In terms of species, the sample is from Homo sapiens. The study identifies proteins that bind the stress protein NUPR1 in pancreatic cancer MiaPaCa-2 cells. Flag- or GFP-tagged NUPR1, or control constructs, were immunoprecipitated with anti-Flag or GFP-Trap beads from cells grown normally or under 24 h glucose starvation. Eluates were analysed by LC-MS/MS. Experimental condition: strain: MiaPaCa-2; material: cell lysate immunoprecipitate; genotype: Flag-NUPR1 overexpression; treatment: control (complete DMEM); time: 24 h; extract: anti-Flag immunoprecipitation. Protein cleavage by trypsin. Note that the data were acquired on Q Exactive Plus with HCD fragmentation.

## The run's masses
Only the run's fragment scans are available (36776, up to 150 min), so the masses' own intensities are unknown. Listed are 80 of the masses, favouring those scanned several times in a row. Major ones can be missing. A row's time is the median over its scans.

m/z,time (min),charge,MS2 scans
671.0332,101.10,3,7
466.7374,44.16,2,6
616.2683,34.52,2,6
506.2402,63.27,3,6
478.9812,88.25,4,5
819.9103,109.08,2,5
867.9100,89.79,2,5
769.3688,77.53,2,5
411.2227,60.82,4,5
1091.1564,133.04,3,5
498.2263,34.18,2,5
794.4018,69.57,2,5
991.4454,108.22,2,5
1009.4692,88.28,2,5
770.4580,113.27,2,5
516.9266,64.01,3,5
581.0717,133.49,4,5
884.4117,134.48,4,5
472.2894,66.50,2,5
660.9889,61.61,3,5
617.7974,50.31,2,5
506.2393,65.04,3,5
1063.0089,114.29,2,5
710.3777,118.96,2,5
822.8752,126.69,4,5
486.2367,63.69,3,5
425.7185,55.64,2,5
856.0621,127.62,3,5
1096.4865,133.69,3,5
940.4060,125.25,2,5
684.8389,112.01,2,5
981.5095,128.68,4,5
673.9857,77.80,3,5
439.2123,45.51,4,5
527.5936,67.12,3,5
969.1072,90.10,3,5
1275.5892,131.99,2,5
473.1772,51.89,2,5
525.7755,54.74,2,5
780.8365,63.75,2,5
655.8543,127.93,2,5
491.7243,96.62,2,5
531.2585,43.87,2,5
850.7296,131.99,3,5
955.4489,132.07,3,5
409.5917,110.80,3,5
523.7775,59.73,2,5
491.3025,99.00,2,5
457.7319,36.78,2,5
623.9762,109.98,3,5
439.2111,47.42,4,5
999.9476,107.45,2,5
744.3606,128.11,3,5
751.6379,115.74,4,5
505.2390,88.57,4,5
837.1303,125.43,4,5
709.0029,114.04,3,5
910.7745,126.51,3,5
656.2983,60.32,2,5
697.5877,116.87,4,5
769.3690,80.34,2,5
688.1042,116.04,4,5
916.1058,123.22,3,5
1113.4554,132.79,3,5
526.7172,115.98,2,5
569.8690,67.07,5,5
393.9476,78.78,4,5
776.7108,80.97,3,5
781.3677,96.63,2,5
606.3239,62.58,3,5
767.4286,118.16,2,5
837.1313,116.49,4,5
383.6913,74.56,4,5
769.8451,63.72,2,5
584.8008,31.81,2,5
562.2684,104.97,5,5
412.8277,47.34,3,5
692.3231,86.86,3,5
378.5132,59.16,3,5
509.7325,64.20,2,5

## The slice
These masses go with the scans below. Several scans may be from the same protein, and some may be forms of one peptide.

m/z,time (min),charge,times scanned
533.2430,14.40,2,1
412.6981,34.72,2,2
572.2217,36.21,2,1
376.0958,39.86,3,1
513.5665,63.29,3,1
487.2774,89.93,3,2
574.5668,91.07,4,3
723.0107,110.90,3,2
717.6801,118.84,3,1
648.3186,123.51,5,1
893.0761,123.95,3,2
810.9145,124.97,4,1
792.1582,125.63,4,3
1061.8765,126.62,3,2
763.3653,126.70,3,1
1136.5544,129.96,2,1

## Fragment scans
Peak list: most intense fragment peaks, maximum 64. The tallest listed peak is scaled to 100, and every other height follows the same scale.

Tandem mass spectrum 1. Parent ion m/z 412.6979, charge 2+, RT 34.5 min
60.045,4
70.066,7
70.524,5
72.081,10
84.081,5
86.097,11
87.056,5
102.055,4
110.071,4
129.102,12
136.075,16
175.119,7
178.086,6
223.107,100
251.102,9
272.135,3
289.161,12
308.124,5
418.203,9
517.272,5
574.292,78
Proposed peptide: SYGVENR 0.99
Source protein: Retinoic acid-induced protein 3 (GPRC5A, Q8NFJ5)
Peak identities: 60.05 is a1, 72.08 is imm(V), 87.06 is imm(N), 102.06 is imm(E), 136.08 is imm(Y), 175.12 is y1, 223.11 is a2, 251.10 is b2, 272.14 is y2-17, 289.16 is y2, 308.12 is b3, 418.20 is y3, 517.27 is y4, 574.29 is y5

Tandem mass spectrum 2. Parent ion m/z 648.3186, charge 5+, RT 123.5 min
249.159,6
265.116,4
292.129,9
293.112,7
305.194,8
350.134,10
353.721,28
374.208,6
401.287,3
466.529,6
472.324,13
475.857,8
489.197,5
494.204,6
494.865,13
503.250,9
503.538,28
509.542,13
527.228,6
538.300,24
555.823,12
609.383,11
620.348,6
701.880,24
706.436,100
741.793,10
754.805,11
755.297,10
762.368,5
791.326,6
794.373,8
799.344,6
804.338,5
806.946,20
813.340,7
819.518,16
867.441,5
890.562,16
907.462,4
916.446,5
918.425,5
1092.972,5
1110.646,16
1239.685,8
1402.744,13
Proposed peptide: TTGIVM(+15.99)DSGDGVTHTVPIYEGYALPHAILR with a potassium ion in place of a proton (+37.956 Da) (unlocalised) 0.40
Source protein: Actin, cytoplasmic 1 (ACTB, P60709) (or a close relative), if the peptide is right
Peak identities: 265.12 is YE-28 internal, 292.13 is GYA internal, 293.11 is YE internal, 305.19 is y5^2+, 350.13 is YEG internal, 353.72 is y6^2+, 374.21 is PIY internal, 401.29 is y3, 472.32 is y4, 503.25 is PIYE internal, 538.30 is y14^3+, 555.82 is y10^2+, 609.38 is y5, 620.35 is y11^2+, 701.88 is y12^2+, 706.44 is y6, 754.81 is b15-18^2+, 804.34 is b16-18^2+, 806.95 is y14^2+, 813.34 is b16^2+, 819.52 is y7, 890.56 is y8, 918.43 is b18^2+, 1092.97 is b21^2+, 1110.65 is y10, 1239.69 is y11, 1402.74 is y12

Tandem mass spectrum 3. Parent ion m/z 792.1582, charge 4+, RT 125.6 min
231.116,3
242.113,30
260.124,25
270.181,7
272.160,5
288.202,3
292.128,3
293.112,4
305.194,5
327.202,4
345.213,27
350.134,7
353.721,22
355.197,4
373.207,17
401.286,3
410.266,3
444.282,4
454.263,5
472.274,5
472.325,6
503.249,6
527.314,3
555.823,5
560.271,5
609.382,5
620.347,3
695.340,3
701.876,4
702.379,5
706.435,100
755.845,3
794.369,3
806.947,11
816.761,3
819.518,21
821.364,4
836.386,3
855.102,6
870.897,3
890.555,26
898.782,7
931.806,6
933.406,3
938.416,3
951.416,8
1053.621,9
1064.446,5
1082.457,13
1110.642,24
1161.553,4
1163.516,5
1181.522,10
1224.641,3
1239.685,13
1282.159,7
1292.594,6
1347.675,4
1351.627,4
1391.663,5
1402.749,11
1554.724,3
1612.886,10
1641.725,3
Proposed peptide: TTGIVMDSGD(-18.01)GVTHTVPIYEGYALPHAILR 0.35 or TTGIVMDS(-18.01)GDGVTHTVPIYEGYALPHAILR 0.20 or TTGIVMDSGDGVTHT(-18.01)VPIYEGYALPHAILR 0.15 or TTGIVMDSGDGVT(-18.01)HTVPIYEGYALPHAILR 0.15
The doubt is over which residue is modified.
Source protein: Actin, cytoplasmic 1 (ACTB, P60709) (or a close relative), if the peptide is right
Peak identities for the first candidate: 231.12 is VM internal, 242.11 is b3-18, 260.12 is b3, 270.18 is GIV internal, 272.16 is TGI internal, 288.20 is y2, 292.13 is GYA internal, 293.11 is YE internal, 305.19 is y5^2+, 345.21 is y6-17^2+, 350.13 is YEG internal, 353.72 is y6^2+, 355.20 is b4-18, 373.21 is b4, 401.29 is y3, 410.27 is y7^2+, 444.28 is a5, 454.26 is b5-18, 472.27 is b5, 472.33 is y4, 503.25 is PIYE internal, 527.31 is y9^2+, 555.82 is y10^2+, 560.27 is PIYEG internal, 609.38 is y5, 620.35 is y11^2+, 701.88 is y12^2+, 702.38 is y12^2+ iso1, 706.44 is y6, 806.95 is y14^2+, 816.76 is y23^3+, 819.52 is y7, 855.10 is y24^3+, 890.56 is y8, 931.81 is y26^3+, 1053.62 is y9, 1110.64 is y10, 1224.64 is y23^2+, 1239.69 is y11, 1282.16 is y24^2+, 1347.68 is y25^2+, 1402.75 is y12, 1612.89 is y14

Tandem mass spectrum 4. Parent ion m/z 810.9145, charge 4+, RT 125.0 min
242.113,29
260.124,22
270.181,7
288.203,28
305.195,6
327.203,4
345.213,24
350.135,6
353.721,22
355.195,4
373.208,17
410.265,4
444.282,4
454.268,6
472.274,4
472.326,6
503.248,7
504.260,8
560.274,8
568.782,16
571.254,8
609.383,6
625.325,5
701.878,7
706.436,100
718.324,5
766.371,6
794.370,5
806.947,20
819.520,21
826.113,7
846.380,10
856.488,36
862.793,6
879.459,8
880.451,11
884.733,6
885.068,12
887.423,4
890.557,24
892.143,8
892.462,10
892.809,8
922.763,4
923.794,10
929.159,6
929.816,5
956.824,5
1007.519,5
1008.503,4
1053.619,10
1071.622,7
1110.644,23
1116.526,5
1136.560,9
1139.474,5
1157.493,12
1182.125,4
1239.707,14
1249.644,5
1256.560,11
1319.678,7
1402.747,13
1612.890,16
Proposed peptide: TTGIVMDSGDGVTH(+57.02)TVPIYEGYALPHAILR 0.25 or TTGIVMD(+57.02)SGDGVTHTVPIYEGYALPHAILR 0.20 or TTGIVMDSGD(+57.02)GVTHTVPIYEGYALPHAILR 0.20
The doubt is over which residue is modified.
Source protein: Actin, cytoplasmic 1 (ACTB, P60709) (or a close relative), if the peptide is right
Peak identities for the first candidate: 242.11 is b3-18, 260.12 is b3, 270.18 is GIV internal, 288.20 is y2, 305.20 is y5^2+, 345.21 is a4, 350.14 is YEG internal, 353.72 is y6^2+, 355.20 is b4-18, 373.21 is b4, 410.27 is y7^2+, 444.28 is a5, 454.27 is b5-18, 472.27 is b5, 472.33 is y4, 503.25 is PIYE internal, 560.27 is PIYEG internal, 609.38 is y5, 701.88 is y12^2+, 706.44 is y6, 806.95 is y14^2+, 819.52 is y7, 856.49 is y15^2+, 890.56 is y8, 956.82 is y26^3+, 1053.62 is y9, 1110.64 is y10, 1319.68 is y24^2+, 1402.75 is y12, 1612.89 is y14

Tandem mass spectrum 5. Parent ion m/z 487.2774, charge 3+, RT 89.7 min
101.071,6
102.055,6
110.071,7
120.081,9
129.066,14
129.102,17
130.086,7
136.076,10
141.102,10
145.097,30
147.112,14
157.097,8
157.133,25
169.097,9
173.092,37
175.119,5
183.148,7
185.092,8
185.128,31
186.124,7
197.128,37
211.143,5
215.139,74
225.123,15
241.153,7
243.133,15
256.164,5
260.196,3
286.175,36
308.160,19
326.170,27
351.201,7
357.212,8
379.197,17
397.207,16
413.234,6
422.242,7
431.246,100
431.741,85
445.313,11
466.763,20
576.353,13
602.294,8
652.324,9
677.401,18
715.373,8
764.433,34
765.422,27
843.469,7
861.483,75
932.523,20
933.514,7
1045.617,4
Proposed peptide: EITALAPSTMK(+57.02)IK 0.75
Source protein: Actin, cytoplasmic 1 (ACTB, P60709) (or a close relative), if the peptide is right
Peak identities: 102.06 is a1, 129.10 is y1-18, 130.09 is y1-17, 141.10 is AP-28 internal, 145.10 is TA-28 internal, 147.11 is y1, 157.10 is PS-28 internal, 157.13 is AL-28 internal, 169.10 is AP internal, 173.09 is TA internal, 185.09 is PS internal, 185.13 is AL internal, 215.14 is a2, 225.12 is b2-18, 243.13 is b2, 256.16 is ALA internal, 260.20 is y2, 286.18 is ITA internal, 326.17 is b3-18, 357.21 is TALA internal, 397.21 is b4-18, 422.24 is y7-18^2+, 431.25 is y7^2+, 445.31 is y3, 466.76 is y8^2+, 576.35 is y4, 602.29 is PSTMK(+57.02) internal, 677.40 is y5, 764.43 is y6, 843.47 is y7-18, 861.48 is y7, 932.52 is y8

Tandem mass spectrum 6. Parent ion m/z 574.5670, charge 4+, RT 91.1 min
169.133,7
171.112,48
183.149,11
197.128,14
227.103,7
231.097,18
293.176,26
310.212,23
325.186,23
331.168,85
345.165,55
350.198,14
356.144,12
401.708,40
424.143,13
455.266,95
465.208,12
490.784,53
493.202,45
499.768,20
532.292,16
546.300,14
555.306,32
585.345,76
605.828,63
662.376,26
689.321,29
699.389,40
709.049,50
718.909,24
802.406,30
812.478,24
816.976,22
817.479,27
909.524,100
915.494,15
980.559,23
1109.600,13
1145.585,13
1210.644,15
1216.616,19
Proposed peptide: VAPEEHPVLLTEAPLNPKANR 0.99
Source protein: Actin, cytoplasmic 1 (ACTB, P60709) (or a close relative)
Peak identities: 169.13 is PV-28 internal, 171.11 is b2, 197.13 is PV internal, 227.10 is PE internal, 231.10 is TE internal, 293.18 is y5^2+, 310.21 is PVL internal, 325.19 is PLN internal, 350.20 is y6^2+, 356.14 is PEE internal, 455.27 is y8^2+, 490.78 is y9^2+, 493.20 is PEEH internal, 546.30 is y10-18^2+, 555.31 is y10^2+, 585.35 is y5, 605.83 is y11^2+, 662.38 is y12^2+, 689.32 is PEEHPV internal, 699.39 is y6, 709.05 is y19^3+, 718.91 is y13^2+, 812.48 is y7, 816.98 is y15^2+, 817.48 is y15^2+ iso1, 909.52 is y8, 980.56 is y9, 1109.60 is y10, 1210.64 is y11

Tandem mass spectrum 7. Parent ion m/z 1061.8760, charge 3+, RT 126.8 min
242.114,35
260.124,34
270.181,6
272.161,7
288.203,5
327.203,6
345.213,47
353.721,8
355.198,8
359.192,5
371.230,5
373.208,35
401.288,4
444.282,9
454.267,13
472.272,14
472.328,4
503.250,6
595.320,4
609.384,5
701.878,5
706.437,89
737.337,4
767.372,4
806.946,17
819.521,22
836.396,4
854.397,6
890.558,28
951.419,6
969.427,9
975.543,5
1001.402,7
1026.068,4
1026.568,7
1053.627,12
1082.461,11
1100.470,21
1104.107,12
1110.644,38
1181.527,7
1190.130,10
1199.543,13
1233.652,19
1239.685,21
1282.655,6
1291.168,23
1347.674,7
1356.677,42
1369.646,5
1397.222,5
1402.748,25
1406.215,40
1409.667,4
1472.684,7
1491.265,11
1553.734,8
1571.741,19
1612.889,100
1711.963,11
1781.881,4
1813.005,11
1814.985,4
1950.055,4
Proposed peptide: TTGIVMDSGDGVTHTVPIYEGYALPHAILR 0.99
Source protein: Actin, cytoplasmic 1 (ACTB, P60709) (or a close relative)
Peak identities: 242.11 is b3-18, 260.12 is b3, 270.18 is GIV internal, 272.16 is TGI internal, 288.20 is y2, 345.21 is y6-17^2+, 353.72 is y6^2+, 355.20 is b4-18, 371.23 is TGIV internal, 373.21 is b4, 401.29 is y3, 444.28 is a5, 454.27 is b5-18, 472.27 is b5, 472.33 is y4, 503.25 is PIYE internal, 609.38 is y5, 701.88 is y12^2+, 706.44 is y6, 806.95 is y14^2+, 819.52 is y7, 890.56 is y8, 975.54 is y17^2+, 1026.07 is y18^2+, 1026.57 is y18^2+ iso1, 1053.63 is y9, 1104.11 is y20^2+, 1110.64 is y10, 1190.13 is y22^2+, 1233.65 is y23^2+, 1239.69 is y11, 1282.66 is y24-17^2+, 1291.17 is y24^2+, 1347.67 is y25-18^2+, 1397.22 is y26-18^2+, 1402.75 is y12, 1406.22 is y26^2+, 1472.68 is b15, 1491.27 is y28^2+, 1553.73 is b16-18, 1571.74 is b16, 1612.89 is y14, 1711.96 is y15, 1781.88 is b18, 1813.01 is y16, 1950.06 is y17

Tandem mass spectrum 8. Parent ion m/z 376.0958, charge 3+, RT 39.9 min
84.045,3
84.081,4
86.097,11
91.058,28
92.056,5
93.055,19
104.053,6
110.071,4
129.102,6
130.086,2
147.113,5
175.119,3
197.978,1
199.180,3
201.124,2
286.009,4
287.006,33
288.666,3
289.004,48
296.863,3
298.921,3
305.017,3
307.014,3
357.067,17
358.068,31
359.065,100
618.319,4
Proposed peptide: unknown

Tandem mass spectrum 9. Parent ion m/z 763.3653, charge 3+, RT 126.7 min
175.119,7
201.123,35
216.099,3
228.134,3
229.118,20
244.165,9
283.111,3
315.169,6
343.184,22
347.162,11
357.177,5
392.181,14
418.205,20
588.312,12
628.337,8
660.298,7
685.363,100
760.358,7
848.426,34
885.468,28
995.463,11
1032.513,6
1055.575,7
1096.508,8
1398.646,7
Proposed peptide: DLYANTVLSGGTTM(+15.99)YPGIAD(+57.02)R 0.75
Source protein: Actin, cytoplasmic 1 (ACTB, P60709) (or a close relative), if the peptide is right
Peak identities: 175.12 is y1, 201.12 is a2, 216.10 is NT internal, 229.12 is b2, 315.17 is NTV internal, 343.18 is y6^2+, 357.18 is IAD(+57.02) internal, 392.18 is b3, 418.21 is y3, 588.31 is y5, 660.30 is b6-18, 685.36 is y6, 760.36 is b7-17, 848.43 is y7, 995.46 is y8, 1032.51 is y9-64, 1096.51 is y9

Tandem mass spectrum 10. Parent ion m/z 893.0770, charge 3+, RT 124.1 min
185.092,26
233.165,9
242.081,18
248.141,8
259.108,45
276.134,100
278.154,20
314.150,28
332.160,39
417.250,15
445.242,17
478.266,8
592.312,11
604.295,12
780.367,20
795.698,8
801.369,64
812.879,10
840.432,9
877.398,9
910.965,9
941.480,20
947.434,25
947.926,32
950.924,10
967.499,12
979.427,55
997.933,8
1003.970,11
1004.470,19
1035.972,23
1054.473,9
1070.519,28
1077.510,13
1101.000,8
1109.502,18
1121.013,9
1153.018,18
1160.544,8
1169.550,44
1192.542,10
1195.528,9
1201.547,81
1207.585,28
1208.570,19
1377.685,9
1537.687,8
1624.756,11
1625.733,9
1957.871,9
Proposed peptide: FQPSFLGM(+15.99)ESC(+57.02)GIHETTFNSIMK 0.99
Source protein: Actin, cytoplasmic 1 (ACTB, P60709) (or a close relative)
Peak identities: 185.09 is PS internal, 248.14 is a2, 259.11 is b2-17, 276.13 is b2, 278.15 is y2, 314.15 is PSF-18 internal, 332.16 is PSF internal, 445.24 is PSFL internal, 478.27 is y4, 592.31 is y5, 604.30 is y10^2+, 801.37 is y21^3+, 812.88 is y14^2+, 840.43 is y7, 877.40 is y15^2+, 941.48 is y8, 947.43 is y17-64^2+, 950.92 is y16^2+, 979.43 is y17^2+, 1003.97 is y18-64^2+, 1004.47 is y18-64^2+ iso1, 1035.97 is y18^2+, 1070.52 is y9, 1077.51 is y19-64^2+, 1101.00 is y19-17^2+, 1109.50 is y19^2+, 1153.02 is y20^2+, 1169.55 is y21-64^2+, 1192.54 is y21-18^2+, 1201.55 is y21^2+, 1207.59 is y10, 1377.69 is y12, 1624.76 is y14, 1957.87 is y17

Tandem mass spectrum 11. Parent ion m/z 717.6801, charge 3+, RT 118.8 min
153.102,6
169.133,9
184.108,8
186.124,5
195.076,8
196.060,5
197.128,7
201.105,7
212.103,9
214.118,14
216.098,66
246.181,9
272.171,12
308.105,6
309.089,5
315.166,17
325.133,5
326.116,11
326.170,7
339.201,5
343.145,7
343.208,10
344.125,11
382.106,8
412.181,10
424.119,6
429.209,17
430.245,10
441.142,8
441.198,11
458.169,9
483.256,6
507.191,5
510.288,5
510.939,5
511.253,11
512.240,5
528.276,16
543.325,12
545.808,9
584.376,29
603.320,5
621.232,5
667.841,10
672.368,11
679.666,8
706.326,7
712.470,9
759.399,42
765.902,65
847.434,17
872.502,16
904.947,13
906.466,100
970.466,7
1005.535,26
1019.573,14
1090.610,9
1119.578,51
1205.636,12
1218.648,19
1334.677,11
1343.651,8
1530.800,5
Proposed peptide: NPMDYPVEDAFC(+57.02)KPQLVK 0.99
Source protein: Retinoic acid-induced protein 3 (GPRC5A, Q8NFJ5)
Peak identities: 184.11 is a2, 195.08 is b2-17, 212.10 is b2, 246.18 is y2, 325.13 is b3-18, 326.12 is b3-17, 326.17 is PVE internal, 339.20 is PQL internal, 343.15 is b3, 344.13 is PMD internal, 441.14 is b4-17, 441.20 is PVED internal, 458.17 is b4, 507.19 is PMDY internal, 510.29 is y8^2+, 545.81 is y9^2+, 584.38 is y5, 603.32 is y10^2+, 621.23 is b5, 667.84 is y11^2+, 679.67 is y17^3+, 712.47 is y6, 765.90 is y13^2+, 847.43 is y14^2+, 872.50 is y7, 904.95 is y15^2+, 970.47 is y16^2+, 1019.57 is y8, 1090.61 is y9, 1205.64 is y10, 1334.68 is y11, 1530.80 is y13

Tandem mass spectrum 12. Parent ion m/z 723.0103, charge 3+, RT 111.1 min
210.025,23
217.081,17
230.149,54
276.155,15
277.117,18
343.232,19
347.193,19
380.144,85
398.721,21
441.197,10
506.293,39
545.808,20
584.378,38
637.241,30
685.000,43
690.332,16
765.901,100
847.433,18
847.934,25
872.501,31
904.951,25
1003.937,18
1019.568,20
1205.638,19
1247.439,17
Relative to scan 11, this peptide measures about 15.99 Da heavier. Shared peaks include that scan's y5, y7, y8, y9^2+, y10, y13^2+, y14^2+ and y15^2+. Shifted by that mass, divided by the ion's charge: that scan's y17^3+ to 685.00.
Proposed peptide: NPM(+15.99)DYPVEDAFC(+57.02)KPQLVK 0.90
Source protein: Retinoic acid-induced protein 3 (GPRC5A, Q8NFJ5)
Peak identities: 441.20 is PVED internal, 545.81 is y9^2+, 584.38 is y5, 685.00 is y17^3+, 765.90 is y13^2+, 847.43 is y14^2+, 847.93 is y14^2+ iso1, 872.50 is y7, 904.95 is y15^2+, 1019.57 is y8, 1205.64 is y10

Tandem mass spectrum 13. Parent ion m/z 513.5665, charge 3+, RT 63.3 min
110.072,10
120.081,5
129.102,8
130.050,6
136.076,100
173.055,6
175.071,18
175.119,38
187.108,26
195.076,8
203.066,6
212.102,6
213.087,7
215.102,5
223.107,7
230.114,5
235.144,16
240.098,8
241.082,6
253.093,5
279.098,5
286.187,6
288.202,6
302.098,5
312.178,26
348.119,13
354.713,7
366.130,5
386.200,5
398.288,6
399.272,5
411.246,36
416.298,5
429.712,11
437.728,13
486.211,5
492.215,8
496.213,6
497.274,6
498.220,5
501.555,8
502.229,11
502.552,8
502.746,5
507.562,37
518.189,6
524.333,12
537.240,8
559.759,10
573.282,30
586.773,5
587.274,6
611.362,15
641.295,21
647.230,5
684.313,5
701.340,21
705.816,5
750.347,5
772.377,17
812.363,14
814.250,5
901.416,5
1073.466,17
Proposed peptide: QEYDESGPSIVHR + a sodium ion in place of a proton (+21.982 Da) (site open) 0.90
Source protein: Actin, cytoplasmic 1 (ACTB, P60709) (or a close relative)
Peak identities: 110.07 is imm(H), 136.08 is imm(Y), 175.12 is y1, 230.11 is a2, 240.10 is b2-18, 241.08 is b2-17, 312.18 is y2, 354.71 is y6^2+, 411.25 is y3, 507.56 is parent-18^3+, 524.33 is y4, 559.76 is y10^2+, 611.36 is y5, 641.30 is y11^2+, 705.82 is y12^2+, 814.25 is b7-17

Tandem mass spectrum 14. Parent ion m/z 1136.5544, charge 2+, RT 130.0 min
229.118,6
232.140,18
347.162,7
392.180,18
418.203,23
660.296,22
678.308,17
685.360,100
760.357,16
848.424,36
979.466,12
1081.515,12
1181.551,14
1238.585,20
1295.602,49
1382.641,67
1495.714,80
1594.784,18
Proposed peptide: no peptide assigned

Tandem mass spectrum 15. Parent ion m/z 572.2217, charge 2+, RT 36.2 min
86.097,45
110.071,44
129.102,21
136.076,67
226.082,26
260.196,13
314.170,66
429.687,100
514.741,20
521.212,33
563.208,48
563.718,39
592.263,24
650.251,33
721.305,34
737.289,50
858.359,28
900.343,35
Proposed peptide: QDYSEEC(+57.02)GR 0.99
Source protein: Phostensin (PPP1R18, Q6NYC8)
Peak identities: 136.08 is imm(Y), 226.08 is b2-18, 521.21 is y4, 563.21 is parent-18^2+, 563.72 is parent-17^2+, 650.25 is y5, 737.29 is y6, 900.34 is y7

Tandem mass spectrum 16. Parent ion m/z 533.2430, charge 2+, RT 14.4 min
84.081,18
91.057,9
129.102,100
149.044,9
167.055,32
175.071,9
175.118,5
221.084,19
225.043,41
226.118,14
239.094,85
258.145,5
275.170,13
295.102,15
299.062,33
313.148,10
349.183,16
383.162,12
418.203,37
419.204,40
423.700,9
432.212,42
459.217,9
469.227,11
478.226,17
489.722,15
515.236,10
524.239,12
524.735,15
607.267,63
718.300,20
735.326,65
Proposed peptide: SDKQEESSR 0.99
Source protein: Supervillin (SVIL, O95425)
Peak identities: 84.08 is imm(K-17), 175.07 is a2, 175.12 is y1, 313.15 is b3-18, 349.18 is y3, 423.70 is y7-17^2+, 432.21 is y7^2+, 459.22 is b4, 478.23 is y4, 489.72 is y8^2+, 524.24 is parent-18^2+, 524.74 is parent-17^2+, 607.27 is y5, 718.30 is y6-17, 735.33 is y6

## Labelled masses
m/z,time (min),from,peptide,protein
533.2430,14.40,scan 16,SDKQEESSR,SVIL
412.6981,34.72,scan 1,SYGVENR,GPRC5A
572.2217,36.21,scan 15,QDYSEEC(+57.02)GR,PPP1R18
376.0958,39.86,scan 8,unassigned,-
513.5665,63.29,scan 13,QEYDESGPSIVHR with a sodium ion in place of a proton (+21.982 Da); the site is not settled,ACTB (or a close relative)
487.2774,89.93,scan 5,EITALAPSTMK(+57.02)IK (uncertain),"ACTB (or a close relative), if the peptide is right"
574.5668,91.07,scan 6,VAPEEHPVLLTEAPLNPKANR,ACTB (or a close relative)
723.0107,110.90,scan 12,NPM(+15.99)DYPVEDAFC(+57.02)KPQLVK,GPRC5A
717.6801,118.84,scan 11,NPMDYPVEDAFC(+57.02)KPQLVK,GPRC5A
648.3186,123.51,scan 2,"TTGIVM(+15.99)DSGDGVTHTVPIYEGYALPHAILR plus a potassium ion in place of a proton (+37.956 Da), site not determined (only a guess)","ACTB (or a close relative), if the peptide is right"
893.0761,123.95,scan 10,FQPSFLGM(+15.99)ESC(+57.02)GIHETTFNSIMK,ACTB (or a close relative)
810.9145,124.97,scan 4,TTGIVMDSGDGVTH(+57.02)TVPIYEGYALPHAILR (only a guess),"ACTB (or a close relative), if the peptide is right"
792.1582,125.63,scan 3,TTGIVMDSGD(-18.01)GVTHTVPIYEGYALPHAILR (only a guess),"ACTB (or a close relative), if the peptide is right"
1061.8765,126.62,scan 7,TTGIVMDSGDGVTHTVPIYEGYALPHAILR,ACTB (or a close relative)
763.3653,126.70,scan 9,DLYANTVLSGGTTM(+15.99)YPGIAD(+57.02)R (uncertain),"ACTB (or a close relative), if the peptide is right"
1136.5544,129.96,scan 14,unassigned,-

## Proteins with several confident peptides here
- Scans 1, 11 and 12: 2 peptides of Retinoic acid-induced protein 3 (GPRC5A, Q8NFJ5). These scans cover residues 273-290 and 292-298 of its 357 residues.
- Scans 6, 7, 10 and 13: 4 peptides of Actin, cytoplasmic 1 (ACTB, P60709). These scans cover residues 96-116, 148-177, 262-284 and 360-372 of its 375 residues. Each could also come from a close relative. Scans 2, 3, 4, 5 and 9 may belong here too.